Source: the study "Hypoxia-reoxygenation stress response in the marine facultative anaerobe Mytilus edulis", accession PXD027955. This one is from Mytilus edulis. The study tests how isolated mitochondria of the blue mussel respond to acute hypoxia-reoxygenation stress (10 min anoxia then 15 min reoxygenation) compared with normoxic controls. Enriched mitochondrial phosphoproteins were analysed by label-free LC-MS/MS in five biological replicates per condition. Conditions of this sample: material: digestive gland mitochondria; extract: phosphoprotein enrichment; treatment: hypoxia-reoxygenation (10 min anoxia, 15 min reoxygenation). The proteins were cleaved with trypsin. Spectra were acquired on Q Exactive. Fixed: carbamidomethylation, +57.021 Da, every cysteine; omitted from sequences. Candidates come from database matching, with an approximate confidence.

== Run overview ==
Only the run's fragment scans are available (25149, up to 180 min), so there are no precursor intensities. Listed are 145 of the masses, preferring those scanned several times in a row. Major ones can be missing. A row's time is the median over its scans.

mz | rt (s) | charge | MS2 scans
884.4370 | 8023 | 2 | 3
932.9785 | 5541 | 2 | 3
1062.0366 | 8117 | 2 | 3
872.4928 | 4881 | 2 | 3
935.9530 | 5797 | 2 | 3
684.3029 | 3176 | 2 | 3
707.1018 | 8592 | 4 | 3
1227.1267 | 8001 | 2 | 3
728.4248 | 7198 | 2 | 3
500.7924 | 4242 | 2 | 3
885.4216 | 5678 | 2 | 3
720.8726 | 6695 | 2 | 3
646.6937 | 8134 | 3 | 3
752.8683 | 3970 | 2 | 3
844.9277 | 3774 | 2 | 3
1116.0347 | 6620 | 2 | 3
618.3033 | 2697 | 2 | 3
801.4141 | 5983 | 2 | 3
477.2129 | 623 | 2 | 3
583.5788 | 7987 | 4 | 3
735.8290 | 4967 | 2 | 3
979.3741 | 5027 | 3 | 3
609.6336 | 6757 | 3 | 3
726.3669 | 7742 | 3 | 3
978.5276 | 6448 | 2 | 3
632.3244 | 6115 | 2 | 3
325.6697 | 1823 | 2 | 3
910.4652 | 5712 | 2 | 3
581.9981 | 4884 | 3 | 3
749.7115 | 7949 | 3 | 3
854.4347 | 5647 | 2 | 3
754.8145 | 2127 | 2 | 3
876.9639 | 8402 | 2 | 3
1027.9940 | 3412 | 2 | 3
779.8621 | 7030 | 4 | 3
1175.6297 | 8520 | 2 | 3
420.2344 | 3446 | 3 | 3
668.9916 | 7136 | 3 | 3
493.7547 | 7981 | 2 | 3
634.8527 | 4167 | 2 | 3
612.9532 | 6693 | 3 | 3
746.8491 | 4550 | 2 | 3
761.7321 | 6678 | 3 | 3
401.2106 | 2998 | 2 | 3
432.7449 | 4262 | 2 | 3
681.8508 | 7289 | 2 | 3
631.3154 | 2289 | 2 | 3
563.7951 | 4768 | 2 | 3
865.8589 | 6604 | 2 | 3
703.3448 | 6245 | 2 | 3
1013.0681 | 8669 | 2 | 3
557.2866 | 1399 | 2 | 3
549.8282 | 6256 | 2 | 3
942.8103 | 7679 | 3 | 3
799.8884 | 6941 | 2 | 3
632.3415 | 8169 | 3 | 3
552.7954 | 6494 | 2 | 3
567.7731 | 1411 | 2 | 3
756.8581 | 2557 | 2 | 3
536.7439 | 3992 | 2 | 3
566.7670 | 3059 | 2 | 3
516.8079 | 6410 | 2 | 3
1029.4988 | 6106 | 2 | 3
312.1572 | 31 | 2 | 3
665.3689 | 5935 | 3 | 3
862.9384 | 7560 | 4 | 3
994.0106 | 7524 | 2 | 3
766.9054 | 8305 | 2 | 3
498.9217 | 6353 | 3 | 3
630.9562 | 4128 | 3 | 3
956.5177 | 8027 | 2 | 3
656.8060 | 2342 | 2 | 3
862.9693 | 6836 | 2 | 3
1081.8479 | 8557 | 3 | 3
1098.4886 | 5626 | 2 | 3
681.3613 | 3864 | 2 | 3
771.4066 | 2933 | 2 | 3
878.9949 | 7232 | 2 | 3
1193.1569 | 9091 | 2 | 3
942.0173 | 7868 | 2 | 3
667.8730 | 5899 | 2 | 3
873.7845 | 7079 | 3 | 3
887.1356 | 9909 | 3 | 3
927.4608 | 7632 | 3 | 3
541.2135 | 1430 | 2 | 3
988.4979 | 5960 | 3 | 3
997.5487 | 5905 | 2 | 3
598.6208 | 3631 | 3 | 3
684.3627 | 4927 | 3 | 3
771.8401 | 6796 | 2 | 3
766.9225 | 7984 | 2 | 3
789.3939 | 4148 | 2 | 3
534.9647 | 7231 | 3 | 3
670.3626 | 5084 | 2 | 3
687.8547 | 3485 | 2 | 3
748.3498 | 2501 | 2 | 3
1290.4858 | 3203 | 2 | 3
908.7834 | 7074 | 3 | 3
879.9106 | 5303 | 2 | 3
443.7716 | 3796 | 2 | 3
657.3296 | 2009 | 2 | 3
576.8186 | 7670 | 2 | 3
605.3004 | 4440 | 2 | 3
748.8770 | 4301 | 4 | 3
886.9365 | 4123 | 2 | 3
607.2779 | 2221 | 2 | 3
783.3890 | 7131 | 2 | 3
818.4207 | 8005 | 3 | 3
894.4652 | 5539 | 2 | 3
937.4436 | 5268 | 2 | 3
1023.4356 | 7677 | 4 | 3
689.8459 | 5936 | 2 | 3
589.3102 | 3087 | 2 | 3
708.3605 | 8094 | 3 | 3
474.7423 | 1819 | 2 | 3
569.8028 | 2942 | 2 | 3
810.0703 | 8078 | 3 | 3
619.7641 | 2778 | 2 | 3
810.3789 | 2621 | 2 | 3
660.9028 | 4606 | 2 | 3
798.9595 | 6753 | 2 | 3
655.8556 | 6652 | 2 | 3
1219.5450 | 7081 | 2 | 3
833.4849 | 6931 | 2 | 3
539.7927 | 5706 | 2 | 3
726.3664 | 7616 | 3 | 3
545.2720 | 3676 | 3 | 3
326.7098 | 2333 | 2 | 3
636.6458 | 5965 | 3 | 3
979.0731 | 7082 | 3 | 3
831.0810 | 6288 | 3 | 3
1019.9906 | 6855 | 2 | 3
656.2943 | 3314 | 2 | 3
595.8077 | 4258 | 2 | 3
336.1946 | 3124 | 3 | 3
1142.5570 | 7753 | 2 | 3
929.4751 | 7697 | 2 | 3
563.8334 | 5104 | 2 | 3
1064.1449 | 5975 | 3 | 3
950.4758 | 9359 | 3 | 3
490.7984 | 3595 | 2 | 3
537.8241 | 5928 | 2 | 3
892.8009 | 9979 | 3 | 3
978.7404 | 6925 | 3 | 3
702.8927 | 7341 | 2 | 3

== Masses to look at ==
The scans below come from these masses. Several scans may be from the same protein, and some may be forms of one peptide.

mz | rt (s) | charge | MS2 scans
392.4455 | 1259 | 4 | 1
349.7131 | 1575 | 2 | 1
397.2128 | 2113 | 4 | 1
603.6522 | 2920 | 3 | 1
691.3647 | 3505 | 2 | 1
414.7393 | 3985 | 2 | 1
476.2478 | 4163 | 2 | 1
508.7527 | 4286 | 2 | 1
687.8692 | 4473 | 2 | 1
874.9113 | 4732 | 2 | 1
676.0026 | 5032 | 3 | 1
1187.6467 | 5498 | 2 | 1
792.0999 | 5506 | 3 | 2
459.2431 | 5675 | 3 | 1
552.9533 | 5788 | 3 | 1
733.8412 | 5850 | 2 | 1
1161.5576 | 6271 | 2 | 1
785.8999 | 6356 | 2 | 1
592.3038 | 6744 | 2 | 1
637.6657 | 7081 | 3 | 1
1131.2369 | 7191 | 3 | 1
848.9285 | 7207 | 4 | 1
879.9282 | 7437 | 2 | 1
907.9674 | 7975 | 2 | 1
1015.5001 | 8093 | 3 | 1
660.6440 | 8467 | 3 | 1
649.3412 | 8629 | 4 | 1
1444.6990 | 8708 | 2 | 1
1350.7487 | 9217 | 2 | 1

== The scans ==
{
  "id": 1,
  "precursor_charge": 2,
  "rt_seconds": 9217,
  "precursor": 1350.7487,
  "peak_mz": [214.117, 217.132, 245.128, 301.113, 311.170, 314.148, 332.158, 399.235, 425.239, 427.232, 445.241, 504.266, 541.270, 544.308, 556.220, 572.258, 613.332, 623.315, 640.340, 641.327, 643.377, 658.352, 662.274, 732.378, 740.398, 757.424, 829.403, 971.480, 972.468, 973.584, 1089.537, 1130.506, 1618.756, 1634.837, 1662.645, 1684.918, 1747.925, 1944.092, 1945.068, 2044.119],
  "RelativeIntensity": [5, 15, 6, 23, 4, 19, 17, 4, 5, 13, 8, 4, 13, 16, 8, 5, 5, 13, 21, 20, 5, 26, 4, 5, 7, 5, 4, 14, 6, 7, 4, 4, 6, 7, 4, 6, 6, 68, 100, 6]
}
Peptide: VNPFSLVPVLNDDGFILTESVAILK, 0.90
Interpreted peaks: y18 at 1944.092, b6 at 658.352, b6-H2O at 640.340, b6-NH3 at 641.327, internal-PFS-H2O at 314.148, internal-PFS at 332.158, internal-PFSLV at 544.308, internal-PFSL at 445.241, b7-NH3 at 740.398, y9 at 973.584, y15 at 1634.837, y16 at 1747.925, b2 at 214.117, b7 at 757.424, b3 at 311.170

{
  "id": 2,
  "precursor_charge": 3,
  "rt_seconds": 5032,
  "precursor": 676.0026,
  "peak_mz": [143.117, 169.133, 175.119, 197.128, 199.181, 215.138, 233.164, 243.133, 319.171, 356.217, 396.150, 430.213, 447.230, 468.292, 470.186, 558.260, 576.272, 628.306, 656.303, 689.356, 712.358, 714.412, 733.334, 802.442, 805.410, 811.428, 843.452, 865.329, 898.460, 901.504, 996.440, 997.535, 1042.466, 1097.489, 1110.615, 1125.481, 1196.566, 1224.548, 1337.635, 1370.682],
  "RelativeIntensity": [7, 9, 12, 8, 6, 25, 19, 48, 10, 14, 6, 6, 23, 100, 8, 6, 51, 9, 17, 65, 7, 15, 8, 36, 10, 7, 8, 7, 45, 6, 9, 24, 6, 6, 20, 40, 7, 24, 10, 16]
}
Peptide: FLEEHPGGEEVLLEQSGR, 0.99
Interpreted peaks: y6 at 689.356, y5 at 576.272, internal-LE at 243.133, b10 at 1125.481, y7 at 802.442, internal-LE-CO at 215.138, b11 at 1224.548, y4 at 447.230, a2 at 233.164, b5 at 656.303, y13 at 1370.682, internal-LLE at 356.217, y1 at 175.119, y3 at 319.171, b12 at 1337.635, b9 at 996.440, a5 at 628.306, internal-PGGEE at 470.186, a10 at 1097.489, y8 at 901.504, internal-EEH at 396.150, y5-H2O at 558.260

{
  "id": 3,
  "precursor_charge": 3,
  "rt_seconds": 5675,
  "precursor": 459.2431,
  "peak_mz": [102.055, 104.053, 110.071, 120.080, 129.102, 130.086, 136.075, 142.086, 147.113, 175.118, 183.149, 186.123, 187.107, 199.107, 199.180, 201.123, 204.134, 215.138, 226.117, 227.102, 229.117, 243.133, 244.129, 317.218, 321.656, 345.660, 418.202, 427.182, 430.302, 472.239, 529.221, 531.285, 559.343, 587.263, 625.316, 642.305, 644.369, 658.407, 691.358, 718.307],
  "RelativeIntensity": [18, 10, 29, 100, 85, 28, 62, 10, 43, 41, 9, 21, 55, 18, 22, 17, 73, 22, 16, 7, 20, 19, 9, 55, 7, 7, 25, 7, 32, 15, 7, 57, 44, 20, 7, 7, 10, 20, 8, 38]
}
Peptide: LDKDDMVELLGK, 0.99
Interpreted peaks: y1-H2O at 129.102, y2 at 204.134, y3 at 317.218, y2-NH3 at 187.107, y5 at 559.343, y1 at 147.113, b6 at 718.307, y4 at 430.302, y1-NH3 at 130.086, internal-EL-CO at 215.138, y2-H2O at 186.123, b2 at 229.117, b5 at 587.263, y6 at 658.407, internal-EL at 243.133, imm E at 102.055, a2 at 201.123, b4 at 472.239, imm M at 104.053, internal-DK at 244.129

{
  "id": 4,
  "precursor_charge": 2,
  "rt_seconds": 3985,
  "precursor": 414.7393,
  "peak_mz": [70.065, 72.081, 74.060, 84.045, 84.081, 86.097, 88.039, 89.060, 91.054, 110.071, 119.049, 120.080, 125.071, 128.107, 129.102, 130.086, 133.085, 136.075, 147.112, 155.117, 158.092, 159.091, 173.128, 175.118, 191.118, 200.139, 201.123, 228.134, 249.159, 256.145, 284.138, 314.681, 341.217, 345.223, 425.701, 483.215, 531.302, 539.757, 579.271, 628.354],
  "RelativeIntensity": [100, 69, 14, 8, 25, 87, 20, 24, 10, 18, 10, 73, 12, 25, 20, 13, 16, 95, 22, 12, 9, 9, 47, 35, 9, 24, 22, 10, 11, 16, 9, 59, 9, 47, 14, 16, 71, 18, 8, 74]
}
Peptide: VTPWGLR, 0.90
Interpreted peaks: imm P at 70.065, imm L/I at 86.097, y5 at 628.354, y4 at 531.302, imm V at 72.081, y5^2+ at 314.681, a2 at 173.128, y3 at 345.223, y1 at 175.118, b2 at 201.123, internal-PW-CO at 256.145, imm T at 74.060, internal-PW at 284.138, imm W at 159.091, y1-NH3 at 158.092

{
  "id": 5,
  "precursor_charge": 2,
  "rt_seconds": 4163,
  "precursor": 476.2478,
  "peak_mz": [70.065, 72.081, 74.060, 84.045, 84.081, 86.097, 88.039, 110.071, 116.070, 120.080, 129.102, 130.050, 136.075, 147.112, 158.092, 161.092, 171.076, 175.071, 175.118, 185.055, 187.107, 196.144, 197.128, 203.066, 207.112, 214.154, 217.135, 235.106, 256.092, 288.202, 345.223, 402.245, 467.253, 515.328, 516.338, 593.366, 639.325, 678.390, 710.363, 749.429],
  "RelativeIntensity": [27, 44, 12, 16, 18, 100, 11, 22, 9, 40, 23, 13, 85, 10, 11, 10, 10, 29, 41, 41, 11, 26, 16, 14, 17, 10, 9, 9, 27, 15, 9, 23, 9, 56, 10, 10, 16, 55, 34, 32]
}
Peptide: DSAYLNLR, 0.99
Interpreted peaks: imm L/I at 86.097, imm Y at 136.075, y4 at 515.328, y5 at 678.390, b2-H2O at 185.055, y1 at 175.118, y6 at 749.429, a2 at 175.071, b3-H2O at 256.092, y3 at 402.245, internal-AY-CO at 207.112, y2 at 288.202, b2 at 203.066, a1 at 88.039, y1-NH3 at 158.092, internal-AY at 235.106

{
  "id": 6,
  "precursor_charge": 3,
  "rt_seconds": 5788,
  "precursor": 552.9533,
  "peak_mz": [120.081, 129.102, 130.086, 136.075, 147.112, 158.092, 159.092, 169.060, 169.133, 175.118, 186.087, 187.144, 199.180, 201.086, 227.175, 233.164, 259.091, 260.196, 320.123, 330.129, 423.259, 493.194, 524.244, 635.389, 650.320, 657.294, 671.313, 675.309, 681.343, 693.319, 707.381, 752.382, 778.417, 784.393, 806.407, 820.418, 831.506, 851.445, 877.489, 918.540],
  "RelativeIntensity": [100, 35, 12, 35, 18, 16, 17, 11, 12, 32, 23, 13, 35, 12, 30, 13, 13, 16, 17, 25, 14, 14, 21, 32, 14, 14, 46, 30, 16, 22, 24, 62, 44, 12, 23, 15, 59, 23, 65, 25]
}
Peptide: KNDFSTLVAEEYLK, 0.99
Interpreted peaks: imm F at 120.081, y6 at 752.382, imm Y at 136.075, y1-H2O at 129.102, b6-H2O at 675.309, internal-AEE at 330.129, y7 at 851.445, b7 at 806.407, b6 at 693.319, y1 at 147.112, y5 at 681.343, y2 at 260.196, internal-AEEY at 493.194, y3 at 423.259, y1-NH3 at 130.086

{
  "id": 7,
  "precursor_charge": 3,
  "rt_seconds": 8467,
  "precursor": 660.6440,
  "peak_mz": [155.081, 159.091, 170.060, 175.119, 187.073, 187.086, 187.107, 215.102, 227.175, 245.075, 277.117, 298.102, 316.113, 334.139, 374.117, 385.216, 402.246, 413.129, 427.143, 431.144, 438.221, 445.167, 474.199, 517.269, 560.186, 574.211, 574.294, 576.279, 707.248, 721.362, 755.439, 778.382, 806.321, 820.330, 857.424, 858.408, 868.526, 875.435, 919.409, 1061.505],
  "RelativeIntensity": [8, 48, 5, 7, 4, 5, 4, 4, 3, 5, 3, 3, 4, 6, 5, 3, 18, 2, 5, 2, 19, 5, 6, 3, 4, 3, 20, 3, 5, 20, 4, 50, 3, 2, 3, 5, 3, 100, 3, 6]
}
Peptide: VDEEGEFLWPGFGDNIR, 0.99
Interpreted peaks: y8 at 875.435, y7 at 778.382, imm W at 159.091, y5 at 574.294, y6 at 721.362, y8^2+ at 438.221, y3 at 402.246, internal-PG at 155.081, y1 at 175.119, internal-GEF at 334.139, y9 at 1061.505, internal-PGFGD at 474.199, y8-NH3 at 858.408, internal-DE at 245.075, internal-DEE at 374.117, internal-EG at 187.073, b2 at 215.102, internal-EEG at 316.113, a2 at 187.107, b7 at 806.321, internal-EEG-H2O at 298.102, internal-EFLW at 576.279, internal-EF at 277.117, y8-H2O at 857.424, y3-NH3 at 385.216, y4 at 517.269, b8 at 919.409

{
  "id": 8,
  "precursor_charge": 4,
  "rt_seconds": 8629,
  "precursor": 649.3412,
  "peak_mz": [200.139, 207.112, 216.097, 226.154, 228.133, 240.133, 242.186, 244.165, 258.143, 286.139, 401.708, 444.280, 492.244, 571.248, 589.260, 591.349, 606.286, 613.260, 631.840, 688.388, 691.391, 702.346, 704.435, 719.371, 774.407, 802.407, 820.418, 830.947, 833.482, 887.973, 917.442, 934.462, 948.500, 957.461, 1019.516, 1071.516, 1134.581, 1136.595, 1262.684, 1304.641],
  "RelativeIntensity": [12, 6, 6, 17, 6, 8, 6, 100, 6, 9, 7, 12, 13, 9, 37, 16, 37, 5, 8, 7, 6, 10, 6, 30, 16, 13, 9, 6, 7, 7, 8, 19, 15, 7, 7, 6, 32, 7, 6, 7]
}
Peptide: KESFNLTNLGDLKWDELFSIPK, 0.99
Interpreted peaks: y2 at 244.165, b5-NH3 at 589.260, b5 at 606.286, y9 at 1134.581, b6 at 719.371, b8 at 934.462, y2-H2O at 226.154, y5 at 591.349, y13^2+ at 774.407, y8 at 948.500, b7-H2O at 802.407, b4 at 492.244, y4 at 444.280, internal-NL-CO at 200.139, b6-NH3 at 702.346, b7 at 820.418, internal-LGD at 286.139, b2-H2O at 240.133, y10^2+ at 631.840, b8-NH3 at 917.442, y15^2+ at 887.973, y7 at 833.482, y11^2+ at 688.388, b7-H2O^2+ at 401.708, y6 at 704.435, internal-NL at 228.133, b2 at 258.143, y14^2+ at 830.947, internal-TN at 216.097, y10 at 1262.684, internal-LK at 242.186

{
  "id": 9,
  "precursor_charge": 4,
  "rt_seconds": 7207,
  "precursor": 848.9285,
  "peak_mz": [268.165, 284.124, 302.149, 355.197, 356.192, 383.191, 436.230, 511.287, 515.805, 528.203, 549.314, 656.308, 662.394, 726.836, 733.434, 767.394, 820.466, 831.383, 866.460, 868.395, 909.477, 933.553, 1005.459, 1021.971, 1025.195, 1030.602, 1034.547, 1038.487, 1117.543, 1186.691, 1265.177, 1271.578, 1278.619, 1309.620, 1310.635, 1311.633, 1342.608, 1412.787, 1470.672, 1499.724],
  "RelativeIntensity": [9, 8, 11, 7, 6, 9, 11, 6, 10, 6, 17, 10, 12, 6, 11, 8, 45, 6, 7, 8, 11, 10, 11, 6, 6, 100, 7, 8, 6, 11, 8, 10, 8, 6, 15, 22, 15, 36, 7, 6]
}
Peptide: FTAPASQCPNIHPDWEKPEGVPISAIIFGGR isolated at M+1, 0.85
Interpreted peaks: y10 at 1030.602, y8 at 820.466, y14 at 1412.787, y5 at 549.314, y6 at 662.394, y7 at 733.434, y12 at 1186.691, y4 at 436.230, b3-H2O at 302.149, y10^2+ at 515.805, y9 at 933.553, internal-PEGV at 383.191, internal-PEG at 284.124, y19^2+ at 1034.547, internal-EKP at 355.197

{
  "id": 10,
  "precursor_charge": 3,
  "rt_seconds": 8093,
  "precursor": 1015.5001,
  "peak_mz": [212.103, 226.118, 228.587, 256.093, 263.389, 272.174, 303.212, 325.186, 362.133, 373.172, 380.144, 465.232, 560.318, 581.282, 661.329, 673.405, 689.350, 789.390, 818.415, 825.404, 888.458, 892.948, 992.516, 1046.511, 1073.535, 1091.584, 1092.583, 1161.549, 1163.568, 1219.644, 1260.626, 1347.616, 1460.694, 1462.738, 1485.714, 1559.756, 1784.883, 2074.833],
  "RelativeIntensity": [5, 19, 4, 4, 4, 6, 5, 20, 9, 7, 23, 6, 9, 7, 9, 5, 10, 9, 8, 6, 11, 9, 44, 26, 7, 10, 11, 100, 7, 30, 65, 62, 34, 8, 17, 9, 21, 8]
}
Peptide: RFLEDQVGTDVPQVIWDELDEQEKR, 0.99
Interpreted peaks: b10 at 1161.549, b11 at 1260.626, y10 at 1347.616, y11 at 1460.694, b9 at 1046.511, y14 at 1784.883, internal-VPQ at 325.186, internal-PQ at 226.118, b13 at 1485.714, b7 at 888.458, y5 at 689.350, b5 at 661.329, y4 at 560.318, b6 at 789.390, y12 at 1559.756, y14^2+ at 892.948, b10^2+ at 581.282, internal-VGTD at 373.172, y2 at 303.212

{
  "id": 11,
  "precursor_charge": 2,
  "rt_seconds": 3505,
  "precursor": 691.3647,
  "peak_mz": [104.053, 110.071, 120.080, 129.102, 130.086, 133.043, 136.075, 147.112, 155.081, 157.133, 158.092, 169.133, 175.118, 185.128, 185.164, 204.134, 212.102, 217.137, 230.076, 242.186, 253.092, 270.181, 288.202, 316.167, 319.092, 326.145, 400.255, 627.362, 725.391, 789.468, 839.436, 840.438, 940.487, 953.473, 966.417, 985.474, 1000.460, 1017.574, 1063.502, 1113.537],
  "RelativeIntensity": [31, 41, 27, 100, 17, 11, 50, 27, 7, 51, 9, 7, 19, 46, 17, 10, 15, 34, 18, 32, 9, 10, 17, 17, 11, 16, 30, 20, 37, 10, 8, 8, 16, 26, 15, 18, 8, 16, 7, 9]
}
Peptide: AIMINNPNNPVGK, 0.99
Interpreted peaks: y1-H2O at 129.102, a2 at 157.133, b2 at 185.128, y7 at 725.391, imm M at 104.053, y4 at 400.255, y1 at 147.112, y9 at 953.473, b3 at 316.167, y1-NH3 at 130.086, internal-NNP at 326.145, y2 at 204.134, y8 isotope at 840.438, y8 at 839.436

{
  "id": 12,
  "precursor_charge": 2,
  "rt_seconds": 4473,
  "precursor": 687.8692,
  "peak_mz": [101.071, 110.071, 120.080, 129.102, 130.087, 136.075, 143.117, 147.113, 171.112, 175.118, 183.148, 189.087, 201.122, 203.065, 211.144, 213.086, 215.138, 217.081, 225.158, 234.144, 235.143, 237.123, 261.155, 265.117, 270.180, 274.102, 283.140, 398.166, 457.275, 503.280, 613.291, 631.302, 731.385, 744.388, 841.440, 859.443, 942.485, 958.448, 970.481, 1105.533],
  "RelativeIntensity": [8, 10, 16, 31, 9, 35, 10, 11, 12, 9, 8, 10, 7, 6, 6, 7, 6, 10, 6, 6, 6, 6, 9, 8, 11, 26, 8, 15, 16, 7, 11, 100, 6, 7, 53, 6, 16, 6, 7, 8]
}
Peptide: LGVYTPLPGQDSK, 0.99
Interpreted peaks: y6 at 631.302, y8 at 841.440, imm Y at 136.075, y1-H2O at 129.102, y9 at 942.485, internal-PGQD at 398.166, b2 at 171.112, b3 at 270.180, y1 at 147.113, y6-H2O at 613.291, a2 at 143.117, y1-NH3 at 130.087, imm Q at 101.071, internal-YT at 265.117, internal-PGQ at 283.140, internal-PL-CO at 183.148, y7 at 744.388, y2 at 234.144, internal-PL at 211.144, internal-YT-CO at 237.123, internal-DS at 203.065
Further peaks fit a co-eluting peptide: SEGLQQEVENLK, 2+, precursor 687.35. Ions: b2 at 217.081, b3 at 274.102, y4 at 503.280, y6 at 731.385, y7 at 859.443

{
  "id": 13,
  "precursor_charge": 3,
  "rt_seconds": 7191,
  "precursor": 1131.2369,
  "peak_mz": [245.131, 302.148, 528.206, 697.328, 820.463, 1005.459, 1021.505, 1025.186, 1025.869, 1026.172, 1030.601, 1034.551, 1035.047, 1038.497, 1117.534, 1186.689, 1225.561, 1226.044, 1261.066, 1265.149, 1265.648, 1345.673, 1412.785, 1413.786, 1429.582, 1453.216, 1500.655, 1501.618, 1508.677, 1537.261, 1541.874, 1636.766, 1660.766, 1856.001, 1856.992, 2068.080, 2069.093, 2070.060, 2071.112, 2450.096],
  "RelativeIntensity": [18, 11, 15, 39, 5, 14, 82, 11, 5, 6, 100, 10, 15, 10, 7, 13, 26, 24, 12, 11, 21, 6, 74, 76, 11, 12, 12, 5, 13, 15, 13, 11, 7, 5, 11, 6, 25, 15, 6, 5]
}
Peptide: FTAPASQCPNIHPDWEKPEGVPISAIIFGGR, 0.60
Interpreted peaks: y10 at 1030.601, y14 isotope at 1413.786, y14 at 1412.785, internal-PDWE at 528.206, y19^2+ isotope at 1035.047, y12 at 1186.689, b3-H2O at 302.148, y17 isotope at 1856.992, y19^2+ at 1034.551, y19 at 2068.080, y17 at 1856.001, y8 at 820.463

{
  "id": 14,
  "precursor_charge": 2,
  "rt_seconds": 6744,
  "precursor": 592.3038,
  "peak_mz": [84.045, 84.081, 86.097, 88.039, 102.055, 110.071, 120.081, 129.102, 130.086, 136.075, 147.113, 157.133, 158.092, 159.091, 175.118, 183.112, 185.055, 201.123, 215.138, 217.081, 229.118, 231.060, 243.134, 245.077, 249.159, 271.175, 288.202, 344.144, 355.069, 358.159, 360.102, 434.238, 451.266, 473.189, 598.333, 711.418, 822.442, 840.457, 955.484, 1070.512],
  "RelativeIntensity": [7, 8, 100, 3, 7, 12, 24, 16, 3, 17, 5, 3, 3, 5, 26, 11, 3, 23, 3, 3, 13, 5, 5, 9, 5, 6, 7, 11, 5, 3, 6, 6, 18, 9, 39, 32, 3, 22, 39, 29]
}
Peptide: LDDELFYLR, 0.99
Interpreted peaks: imm L/I at 86.097, y7 at 955.484, y4 at 598.333, y5 at 711.418, y8 at 1070.512, y1 at 175.118, imm F at 120.081, a2 at 201.123, y6 at 840.457, y3 at 451.266, imm Y at 136.075, b2 at 229.118, b3 at 344.144, internal-DE at 245.077, b4 at 473.189, y2 at 288.202, imm E at 102.055, imm E-H2O at 84.045, y2-NH3 at 271.175, internal-DDE at 360.102, y3-NH3 at 434.238, internal-DD at 231.060, internal-EL at 243.134, internal-DEL at 358.159, internal-EL-CO at 215.138, internal-DE-CO at 217.081, y1-NH3 at 158.092, y6-H2O at 822.442, imm D at 88.039

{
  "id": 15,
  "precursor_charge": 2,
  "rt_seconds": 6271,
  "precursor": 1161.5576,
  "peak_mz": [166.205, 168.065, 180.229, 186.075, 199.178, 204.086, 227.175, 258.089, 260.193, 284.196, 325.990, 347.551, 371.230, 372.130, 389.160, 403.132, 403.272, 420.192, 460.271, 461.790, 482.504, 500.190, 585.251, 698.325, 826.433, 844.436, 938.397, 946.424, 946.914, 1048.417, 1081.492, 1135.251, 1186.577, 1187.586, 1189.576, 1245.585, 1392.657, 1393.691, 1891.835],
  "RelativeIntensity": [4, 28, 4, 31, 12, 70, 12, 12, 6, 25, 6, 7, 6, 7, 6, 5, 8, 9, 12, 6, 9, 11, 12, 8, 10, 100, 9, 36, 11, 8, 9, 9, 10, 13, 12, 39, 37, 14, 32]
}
Peptide: ILGFPCNQFGSQEPGTEAEIK, 0.90
Interpreted peaks: y8 at 844.436, y12 at 1245.585, y13 at 1392.657, y17^2+ at 946.424, y17 at 1891.835, b3 at 284.196, internal-PC at 258.089, internal-PGTEAE at 585.251, y4 at 460.271, b2 at 227.175, a2 at 199.178, internal-PCNQ at 500.190, y8-H2O at 826.433, internal-PCN at 372.130, y3-H2O at 371.230, y2 at 260.193

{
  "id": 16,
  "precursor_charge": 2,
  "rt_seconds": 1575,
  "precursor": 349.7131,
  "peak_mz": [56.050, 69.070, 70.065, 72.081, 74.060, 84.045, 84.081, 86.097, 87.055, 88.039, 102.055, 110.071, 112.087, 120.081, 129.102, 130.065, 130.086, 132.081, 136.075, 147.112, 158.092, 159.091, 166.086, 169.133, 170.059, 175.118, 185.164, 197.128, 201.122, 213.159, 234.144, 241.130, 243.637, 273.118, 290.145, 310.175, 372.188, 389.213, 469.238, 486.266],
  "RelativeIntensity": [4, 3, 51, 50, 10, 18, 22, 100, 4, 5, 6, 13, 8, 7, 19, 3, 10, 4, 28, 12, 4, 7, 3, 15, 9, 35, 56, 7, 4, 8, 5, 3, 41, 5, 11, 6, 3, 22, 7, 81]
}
Peptide: unidentified

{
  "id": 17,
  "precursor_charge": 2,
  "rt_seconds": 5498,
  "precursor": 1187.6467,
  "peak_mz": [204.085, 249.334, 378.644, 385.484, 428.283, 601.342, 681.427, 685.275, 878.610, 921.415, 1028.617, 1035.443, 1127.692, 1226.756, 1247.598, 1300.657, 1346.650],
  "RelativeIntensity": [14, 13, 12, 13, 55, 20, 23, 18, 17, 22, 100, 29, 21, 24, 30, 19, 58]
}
Peptide: TQYYEVHNIVVPHIGPVPIAK, 0.90
Interpreted peaks: y10 at 1028.617, b11 at 1346.650, y4 at 428.283, b10 at 1247.598, b8 at 1035.443, y12 at 1226.756, y7 at 681.427, b7 at 921.415, y11 at 1127.692, internal-PHIGPV at 601.342, b5 at 685.275

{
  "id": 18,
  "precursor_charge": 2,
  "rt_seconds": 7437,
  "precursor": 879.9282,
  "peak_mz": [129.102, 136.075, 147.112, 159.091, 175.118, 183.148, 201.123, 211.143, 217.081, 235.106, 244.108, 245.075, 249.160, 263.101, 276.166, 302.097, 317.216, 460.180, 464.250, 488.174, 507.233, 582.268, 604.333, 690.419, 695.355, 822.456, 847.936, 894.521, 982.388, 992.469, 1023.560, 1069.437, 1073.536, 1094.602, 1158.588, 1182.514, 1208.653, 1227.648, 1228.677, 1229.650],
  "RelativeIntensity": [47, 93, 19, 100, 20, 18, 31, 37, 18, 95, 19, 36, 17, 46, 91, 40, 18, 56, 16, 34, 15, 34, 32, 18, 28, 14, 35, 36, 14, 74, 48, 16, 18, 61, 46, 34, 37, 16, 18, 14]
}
Peptide: DEGWLAEHMLIM(ox)GLK, 0.99
Interpreted peaks: imm W at 159.091, y10-CH4SO at 1094.602, a4 at 460.180, y9-CH4SO at 1023.560, y1-H2O at 129.102, y10 at 1158.588, b3 at 302.097, y8-CH4SO at 894.521, b2 at 245.075, b10 at 1182.514, b4 at 488.174, y1 at 147.112, y3 at 317.216, a2 at 217.081, y6 at 690.419, b9 at 1069.437, y4 at 464.250

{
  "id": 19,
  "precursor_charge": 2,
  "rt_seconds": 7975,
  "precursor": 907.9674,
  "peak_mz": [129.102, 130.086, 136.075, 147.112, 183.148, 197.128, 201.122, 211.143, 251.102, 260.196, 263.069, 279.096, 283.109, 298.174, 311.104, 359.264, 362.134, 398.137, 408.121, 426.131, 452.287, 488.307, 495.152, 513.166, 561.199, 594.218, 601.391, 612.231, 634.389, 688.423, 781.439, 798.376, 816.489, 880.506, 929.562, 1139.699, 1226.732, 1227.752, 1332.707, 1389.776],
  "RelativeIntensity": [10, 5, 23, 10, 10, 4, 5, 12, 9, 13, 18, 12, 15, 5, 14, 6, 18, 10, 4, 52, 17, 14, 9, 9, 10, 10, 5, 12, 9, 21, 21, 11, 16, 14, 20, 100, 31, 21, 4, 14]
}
Peptide: YDM(ox)YSPLLQSIEVLK, 0.99
Interpreted peaks: y10 at 1139.699, b3 at 426.131, y11 at 1226.732, imm Y at 136.075, y6 at 688.423, y8 at 929.562, b3-CH4SO at 362.134, internal-DM(ox) at 263.069, internal-PLLQ at 452.287, internal-M(ox)Y-CO at 283.109, y4 at 488.307, internal-M(ox)Y at 311.104, y2 at 260.196, b2 at 279.096, internal-PL at 211.143, b5-CH4SO at 612.231, y1 at 147.112, internal-PL-CO at 183.148, y1-H2O at 129.102, a3 at 398.137, a2 at 251.102, internal-DM(ox)YS at 513.166, y3 at 359.264, internal-SPL at 298.174, y1-NH3 at 130.086, y5 at 601.391, internal-SI at 201.122, b3-H2O at 408.121

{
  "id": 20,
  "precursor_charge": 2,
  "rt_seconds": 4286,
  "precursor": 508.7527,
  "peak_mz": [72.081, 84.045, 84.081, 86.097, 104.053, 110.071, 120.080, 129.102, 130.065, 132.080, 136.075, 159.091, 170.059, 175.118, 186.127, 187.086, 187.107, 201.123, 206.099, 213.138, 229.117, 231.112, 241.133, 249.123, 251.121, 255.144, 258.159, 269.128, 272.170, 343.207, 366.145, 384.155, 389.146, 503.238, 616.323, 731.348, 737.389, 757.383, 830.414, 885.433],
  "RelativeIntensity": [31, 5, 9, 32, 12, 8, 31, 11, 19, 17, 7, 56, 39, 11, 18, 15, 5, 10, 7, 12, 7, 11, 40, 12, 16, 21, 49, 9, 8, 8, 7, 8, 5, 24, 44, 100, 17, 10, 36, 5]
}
Peptide: WVDICAPR, 0.99
Interpreted peaks: y6 at 731.348, imm W at 159.091, a2 at 258.159, y5 at 616.323, y7 at 830.414, imm L/I at 86.097, imm V at 72.081, y4 at 503.238, y2-NH3 at 255.144, y1 at 175.118, internal-DI-CO at 201.123, y2 at 272.170, y3 at 343.207, internal-DI at 229.117, internal-DIC at 389.146

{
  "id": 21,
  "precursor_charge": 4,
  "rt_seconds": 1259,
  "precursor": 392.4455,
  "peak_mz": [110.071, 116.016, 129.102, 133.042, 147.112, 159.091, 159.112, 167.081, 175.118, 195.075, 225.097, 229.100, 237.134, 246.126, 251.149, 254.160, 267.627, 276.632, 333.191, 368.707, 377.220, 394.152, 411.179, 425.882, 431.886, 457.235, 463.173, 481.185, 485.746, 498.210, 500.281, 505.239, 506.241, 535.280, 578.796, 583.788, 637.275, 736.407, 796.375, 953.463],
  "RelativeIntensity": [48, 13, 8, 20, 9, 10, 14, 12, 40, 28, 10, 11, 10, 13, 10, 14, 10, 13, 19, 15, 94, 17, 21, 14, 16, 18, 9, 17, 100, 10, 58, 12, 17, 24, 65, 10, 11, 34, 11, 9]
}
Peptide: CIHSVGCPRPVER, 0.99
Interpreted peaks: y8^2+ at 485.746, y6^2+ at 377.220, y10^2+ at 578.796, y4 at 500.281, imm H at 110.071, y1 at 175.118, y6-NH3 at 736.407, y9^2+ at 535.280, b3 at 411.179, a1 at 133.042, y7^2+ at 457.235, y11^3+ at 431.886, y6-NH3^2+ at 368.707, internal-PR at 254.160, a2 at 246.126, internal-IH at 251.149, internal-HS at 225.097, b4 at 498.210, y8-NH3 at 953.463

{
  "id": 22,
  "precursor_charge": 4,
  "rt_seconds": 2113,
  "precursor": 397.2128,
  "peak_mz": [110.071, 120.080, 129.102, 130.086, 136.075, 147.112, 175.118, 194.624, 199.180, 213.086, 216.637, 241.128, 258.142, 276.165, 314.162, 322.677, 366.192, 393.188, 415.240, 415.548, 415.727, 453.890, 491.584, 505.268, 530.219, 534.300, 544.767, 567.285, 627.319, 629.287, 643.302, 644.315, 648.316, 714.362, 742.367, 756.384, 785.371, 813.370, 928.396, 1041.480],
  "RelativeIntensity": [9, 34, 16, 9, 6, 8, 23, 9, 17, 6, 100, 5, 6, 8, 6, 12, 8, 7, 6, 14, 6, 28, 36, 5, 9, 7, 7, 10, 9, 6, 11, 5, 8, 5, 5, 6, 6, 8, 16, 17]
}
Peptide: LIDREEVSPDTRR, 0.99
Interpreted peaks: y3^2+ at 216.637, y12^3+ at 491.584, y11^3+ at 453.890, y1 at 175.118, a2 at 199.180, y10^3+ at 415.548, y5^2+ at 322.677, y5-NH3 at 627.319, internal-DREE at 530.219, y6^2+ at 366.192, y9^2+ at 544.767, y7^2+ at 415.727, internal-PD at 213.086, y3-NH3 at 415.240, y5-NH3^2+ at 314.162, b6 at 756.384

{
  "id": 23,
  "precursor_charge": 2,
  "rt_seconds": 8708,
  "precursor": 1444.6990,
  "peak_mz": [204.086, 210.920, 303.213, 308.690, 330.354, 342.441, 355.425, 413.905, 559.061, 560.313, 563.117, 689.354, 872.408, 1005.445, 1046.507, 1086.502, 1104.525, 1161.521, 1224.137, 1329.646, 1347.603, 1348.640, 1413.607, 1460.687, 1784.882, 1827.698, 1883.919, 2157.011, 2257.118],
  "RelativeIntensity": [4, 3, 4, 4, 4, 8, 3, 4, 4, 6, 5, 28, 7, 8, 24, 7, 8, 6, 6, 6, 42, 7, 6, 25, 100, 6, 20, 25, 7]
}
Relative to scan 10, this peptide measures about 156.10 Da lighter. Shared peaks include that scan's y2, y4, y5, y10, y11 and y14. Shifted by that mass: that scan's b10 to 1005.445 (b9 here), b11 to 1104.525 (b10 here), b13 to 1329.646 (b12 here).
Peptide: FLEDQVGTDVPQVIWDELDEQEKR, 0.90
Interpreted peaks: y14 at 1784.882, y10 at 1347.603, y5 at 689.354, y18 at 2157.011, y11 at 1460.687, y8 at 1046.507, y15 at 1883.919, b10 at 1104.525, b9 at 1005.445, b23-H2O^2+ at 1348.640, b8-H2O at 872.408, b10-H2O at 1086.502, y4 at 560.313, b12 at 1329.646, y9 at 1161.521, y2 at 303.213

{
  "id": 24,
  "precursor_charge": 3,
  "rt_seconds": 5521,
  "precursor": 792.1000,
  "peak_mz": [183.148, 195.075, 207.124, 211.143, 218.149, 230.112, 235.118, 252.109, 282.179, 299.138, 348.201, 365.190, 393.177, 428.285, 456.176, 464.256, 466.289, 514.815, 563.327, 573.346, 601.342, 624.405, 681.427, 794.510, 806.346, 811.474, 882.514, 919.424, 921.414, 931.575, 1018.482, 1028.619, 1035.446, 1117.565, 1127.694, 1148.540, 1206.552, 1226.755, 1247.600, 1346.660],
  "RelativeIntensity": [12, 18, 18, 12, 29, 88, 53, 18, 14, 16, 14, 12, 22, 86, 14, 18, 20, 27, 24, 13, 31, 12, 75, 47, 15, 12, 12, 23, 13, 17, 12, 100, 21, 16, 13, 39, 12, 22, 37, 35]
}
Same neutral mass as scan 17, in a different charge state and at about the same time. Shared peaks include that scan's b8, b10, b11, y4, y7, y10, y11 and y12.
Peptide: TQYYEVHNIVVPHIGPVPIAK, 0.99
Interpreted peaks: y10 at 1028.619, b2 at 230.112, y4 at 428.285, y7 at 681.427, internal-PH at 235.118, y8 at 794.510, b9 at 1148.540, b10 at 1247.600, b11 at 1346.660, internal-PHIGPV at 601.342, y2 at 218.149, y10^2+ at 514.815, y12 at 1226.755, b3 at 393.177, b8 at 1035.446, y9^2+ at 466.289, internal-PH-CO at 207.124, internal-HN at 252.109, y9 at 931.575, internal-PHI at 348.201, internal-YYE at 456.176, internal-PIA at 282.179, y11 at 1127.694, b7 at 921.414, y6 at 624.405, internal-PI-CO at 183.148, internal-HNI at 365.190, internal-PI at 211.143

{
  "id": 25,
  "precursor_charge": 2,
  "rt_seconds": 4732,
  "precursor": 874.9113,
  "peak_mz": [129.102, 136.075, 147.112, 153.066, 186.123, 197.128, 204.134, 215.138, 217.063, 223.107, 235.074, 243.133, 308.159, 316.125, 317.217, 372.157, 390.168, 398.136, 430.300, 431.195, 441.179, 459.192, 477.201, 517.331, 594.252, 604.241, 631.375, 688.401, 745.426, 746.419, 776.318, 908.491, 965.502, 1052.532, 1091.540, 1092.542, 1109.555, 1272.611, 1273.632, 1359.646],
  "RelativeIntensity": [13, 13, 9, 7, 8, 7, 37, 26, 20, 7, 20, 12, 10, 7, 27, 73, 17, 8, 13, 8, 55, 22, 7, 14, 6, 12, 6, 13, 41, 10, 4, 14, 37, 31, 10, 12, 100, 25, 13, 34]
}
Peptide: EIM(ox)SYGSGYGGNSLLGK, 0.99
Interpreted peaks: y12 at 1109.555, b3-H2O at 372.157, y8 at 745.426, y2 at 204.134, y10 at 965.502, y14 at 1359.646, y11 at 1052.532, y3 at 317.217, a2 at 215.138, y13 at 1272.611, b4-H2O at 459.192, internal-M(ox)S-H2O at 217.063, internal-M(ox)S at 235.074, b3 at 390.168, y5 at 517.331, y9 at 908.491, y4 at 430.300, imm Y at 136.075, y7 at 688.401, y1-H2O at 129.102, b2 at 243.133, y12-H2O isotope at 1092.542, y12-H2O at 1091.540, y1 at 147.112, internal-M(ox)SY at 398.136, y2-H2O at 186.123, b4 at 477.201, internal-GGNS at 316.125, y6 at 631.375

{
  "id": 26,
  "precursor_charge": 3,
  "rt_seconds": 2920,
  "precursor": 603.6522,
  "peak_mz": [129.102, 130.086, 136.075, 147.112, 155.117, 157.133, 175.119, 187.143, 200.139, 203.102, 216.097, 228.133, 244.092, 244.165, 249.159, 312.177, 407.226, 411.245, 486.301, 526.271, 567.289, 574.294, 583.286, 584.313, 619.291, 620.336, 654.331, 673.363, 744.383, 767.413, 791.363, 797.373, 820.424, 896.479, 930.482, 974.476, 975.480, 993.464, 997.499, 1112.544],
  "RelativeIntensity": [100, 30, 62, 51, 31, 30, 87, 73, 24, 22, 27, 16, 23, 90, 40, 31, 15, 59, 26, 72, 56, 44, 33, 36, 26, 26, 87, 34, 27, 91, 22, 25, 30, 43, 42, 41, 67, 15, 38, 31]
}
Peptide: KNLNNINTELQDVHR isolated at M+1, 0.95
Interpreted peaks: y6 at 767.413, y1 at 175.119, y5 at 654.331, y4 at 526.271, y3 at 411.245, b5-NH3 at 567.289, y8 at 997.499, b5 at 584.313, y2 at 312.177

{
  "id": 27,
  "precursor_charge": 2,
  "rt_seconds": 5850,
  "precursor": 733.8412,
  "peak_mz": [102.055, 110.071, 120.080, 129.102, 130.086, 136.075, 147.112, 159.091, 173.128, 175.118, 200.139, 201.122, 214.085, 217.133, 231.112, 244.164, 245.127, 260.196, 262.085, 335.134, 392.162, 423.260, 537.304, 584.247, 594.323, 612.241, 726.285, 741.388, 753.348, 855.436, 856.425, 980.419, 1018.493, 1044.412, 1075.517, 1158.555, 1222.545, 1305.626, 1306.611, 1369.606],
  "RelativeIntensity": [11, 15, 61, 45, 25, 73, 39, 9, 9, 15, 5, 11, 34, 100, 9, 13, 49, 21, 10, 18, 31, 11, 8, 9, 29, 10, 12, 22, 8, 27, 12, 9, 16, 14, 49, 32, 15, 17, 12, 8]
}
Peptide: PFM(ox)GYNFGNYLK, 0.99
Interpreted peaks: a2 at 217.133, imm Y at 136.075, imm F at 120.080, b2 at 245.127, y9 at 1075.517, y1-H2O at 129.102, y1 at 147.112, y10-CH4SO at 1158.555, b3 at 392.162, y5 at 594.323, y7 at 855.436, y1-NH3 at 130.086, y6 at 741.388, y2 at 260.196, internal-GYN at 335.134, y11-CH4SO at 1305.626, y8 at 1018.493, y10 at 1222.545, b9 at 1044.412, b6 at 726.285, y3 at 423.260, b5 at 612.241, a5 at 584.247, b9-CH4SO at 980.419, y4 at 537.304, y11 at 1369.606

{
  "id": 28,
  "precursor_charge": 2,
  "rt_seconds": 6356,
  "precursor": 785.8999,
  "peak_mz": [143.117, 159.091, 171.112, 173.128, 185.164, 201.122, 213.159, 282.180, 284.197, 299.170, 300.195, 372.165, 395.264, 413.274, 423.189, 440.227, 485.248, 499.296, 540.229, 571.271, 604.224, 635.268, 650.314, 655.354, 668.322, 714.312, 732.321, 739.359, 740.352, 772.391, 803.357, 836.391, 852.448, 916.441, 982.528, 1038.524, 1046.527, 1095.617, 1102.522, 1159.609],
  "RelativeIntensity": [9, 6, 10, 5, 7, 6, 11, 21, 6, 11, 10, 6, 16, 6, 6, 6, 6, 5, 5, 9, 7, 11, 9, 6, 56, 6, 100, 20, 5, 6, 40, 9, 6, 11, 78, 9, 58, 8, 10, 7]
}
Peptide: GILGQWIAPPDM(ox)EK, 0.99
Interpreted peaks: y6 at 732.321, y6-CH4SO at 668.322, y7 at 803.357, internal-IAP at 282.180, y7-CH4SO at 739.359, internal-LGQ at 299.170, y8 at 916.441, y5 at 635.268, y9 at 1102.522, b2 at 171.112, a2 at 143.117, y5-CH4SO at 571.271, y9-CH4SO at 1038.524, b3 at 284.197, y6-H2O at 714.312, y3 at 423.189, b6 at 655.354, internal-GQW at 372.165, imm W at 159.091, y8-CH4SO at 852.448, internal-LGQW at 485.248

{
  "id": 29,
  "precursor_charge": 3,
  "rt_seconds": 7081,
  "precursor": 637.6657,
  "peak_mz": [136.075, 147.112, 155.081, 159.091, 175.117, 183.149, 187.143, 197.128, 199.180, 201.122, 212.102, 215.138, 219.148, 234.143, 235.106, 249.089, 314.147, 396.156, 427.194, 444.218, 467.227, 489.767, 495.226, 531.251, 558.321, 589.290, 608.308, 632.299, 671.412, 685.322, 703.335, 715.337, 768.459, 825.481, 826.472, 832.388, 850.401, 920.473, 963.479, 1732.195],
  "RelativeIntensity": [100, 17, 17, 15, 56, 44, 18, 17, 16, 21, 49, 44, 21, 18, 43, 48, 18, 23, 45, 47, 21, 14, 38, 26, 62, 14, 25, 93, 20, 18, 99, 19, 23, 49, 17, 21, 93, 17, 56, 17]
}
Peptide: TM(ox)FVIPFSM(ox)GPIGGPISK, 0.99
Interpreted peaks: y6 at 558.321, internal-GGP at 212.102, y9 at 825.481, b2 at 249.089, b4 at 495.226, b5 at 608.308, y8 at 768.459, b3 at 396.156, a4 at 467.227, y7 at 671.412, y2 at 234.143, y1 at 147.112

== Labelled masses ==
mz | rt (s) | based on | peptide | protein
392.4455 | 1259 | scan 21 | CIHSVGCPRPVER | phosphoenolpyruvate carboxykinase (GTP) (A0A8S3UYT5)
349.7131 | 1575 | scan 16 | no label | -
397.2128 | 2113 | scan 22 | LIDREEVSPDTRR | NADH-cytochrome b5 reductase (A0A8S3RX71)
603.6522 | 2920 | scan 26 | KNLNNINTELQDVHR isolated at M+1 | SEC22 (A0A8S3UHH1)
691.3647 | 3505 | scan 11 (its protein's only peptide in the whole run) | AIMINNPNNPVGK | CCBL (A0A8S3TCC6) (rests on one peptide)
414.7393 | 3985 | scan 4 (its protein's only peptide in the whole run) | VTPWGLR | beta-glucosidase (A0A8S3RPA1) (rests on one peptide)
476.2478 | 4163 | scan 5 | DSAYLNLR | SEC22 (A0A8S3UHH1)
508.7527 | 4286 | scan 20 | WVDICAPR | phosphoenolpyruvate carboxykinase (GTP) (A0A8S3UYT5)
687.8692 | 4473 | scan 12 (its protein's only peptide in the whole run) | LGVYTPLPGQDSK | Phosphodiesterase (A0A8S3UDW2) (rests on one peptide)
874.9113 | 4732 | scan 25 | EIM(ox)SYGSGYGGNSLLGK | phosphoenolpyruvate carboxykinase (GTP) (A0A8S3UYT5)
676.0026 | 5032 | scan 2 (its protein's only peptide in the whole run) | FLEEHPGGEEVLLEQSGR | Cytochrome b5 (A0A8S3RSD8) (rests on one peptide)
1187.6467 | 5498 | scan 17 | TQYYEVHNIVVPHIGPVPIAK | phosphoenolpyruvate carboxykinase (GTP) (A0A8S3UYT5)
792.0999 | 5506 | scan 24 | TQYYEVHNIVVPHIGPVPIAK | phosphoenolpyruvate carboxykinase (GTP) (A0A8S3UYT5)
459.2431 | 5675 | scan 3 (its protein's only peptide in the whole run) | LDKDDMVELLGK | AFG3 (A0A8S3TCP5) (rests on one peptide)
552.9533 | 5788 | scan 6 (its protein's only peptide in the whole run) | KNDFSTLVAEEYLK | PSD (A0A8S3Q7R0) (rests on one peptide)
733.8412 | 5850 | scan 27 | PFM(ox)GYNFGNYLK | phosphoenolpyruvate carboxykinase (GTP) (A0A8S3UYT5)
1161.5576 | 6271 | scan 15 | ILGFPCNQFGSQEPGTEAEIK | Glutathione peroxidase (A0A8S3QBY7)
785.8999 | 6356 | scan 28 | GILGQWIAPPDM(ox)EK | phosphoenolpyruvate carboxykinase (GTP) (A0A8S3UYT5)
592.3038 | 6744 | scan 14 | LDDELFYLR | Large ribosomal subunit protein bL19m (A0A8S3QL13)
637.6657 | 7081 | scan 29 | TM(ox)FVIPFSM(ox)GPIGGPISK | a variant or close relative of phosphoenolpyruvate carboxykinase (GTP) (A0A8S3UYT5)
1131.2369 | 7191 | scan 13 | FTAPASQCPNIHPDWEKPEGVPISAIIFGGR (uncertain) | phosphoenolpyruvate carboxykinase (GTP) (A0A8S3UYT5), if the peptide is right
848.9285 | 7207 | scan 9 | FTAPASQCPNIHPDWEKPEGVPISAIIFGGR isolated at M+1 | phosphoenolpyruvate carboxykinase (GTP) (A0A8S3UYT5)
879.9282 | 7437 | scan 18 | DEGWLAEHMLIM(ox)GLK | phosphoenolpyruvate carboxykinase (GTP) (A0A8S3UYT5)
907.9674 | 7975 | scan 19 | YDM(ox)YSPLLQSIEVLK | Large ribosomal subunit protein bL19m (A0A8S3QL13)
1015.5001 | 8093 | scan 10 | RFLEDQVGTDVPQVIWDELDEQEKR | phosphoenolpyruvate carboxykinase (GTP) (A0A8S3UYT5)
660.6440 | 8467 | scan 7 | VDEEGEFLWPGFGDNIR | phosphoenolpyruvate carboxykinase (GTP) (A0A8S3UYT5)
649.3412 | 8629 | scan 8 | KESFNLTNLGDLKWDELFSIPK | phosphoenolpyruvate carboxykinase (GTP) (A0A8S3UYT5)
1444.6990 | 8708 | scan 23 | FLEDQVGTDVPQVIWDELDEQEKR | phosphoenolpyruvate carboxykinase (GTP) (A0A8S3UYT5)
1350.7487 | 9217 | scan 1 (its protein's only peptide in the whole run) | VNPFSLVPVLNDDGFILTESVAILK | GST (A0A8S3QBD4) (rests on one peptide)

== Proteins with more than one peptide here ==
- Scans 5 and 26: 2 peptides of SEC22 (MEDL_54080, A0A8S3UHH1). These scans cover residues 132-146 and 182-189 of its 216 residues.
- Scans 7, 8, 9, 10, 17, 18, 20, 21, 23, 24, 25, 27, 28 and 29: 13 peptides of phosphoenolpyruvate carboxykinase (GTP) (MEDL_62370, A0A8S3UYT5) or of its close relatives. Scan 13 may belong here too.
- Scans 14 and 19: 2 peptides of Large ribosomal subunit protein bL19m (MEDL_9361, A0A8S3QL13). These scans cover residues 160-174 and 179-187 of its 299 residues.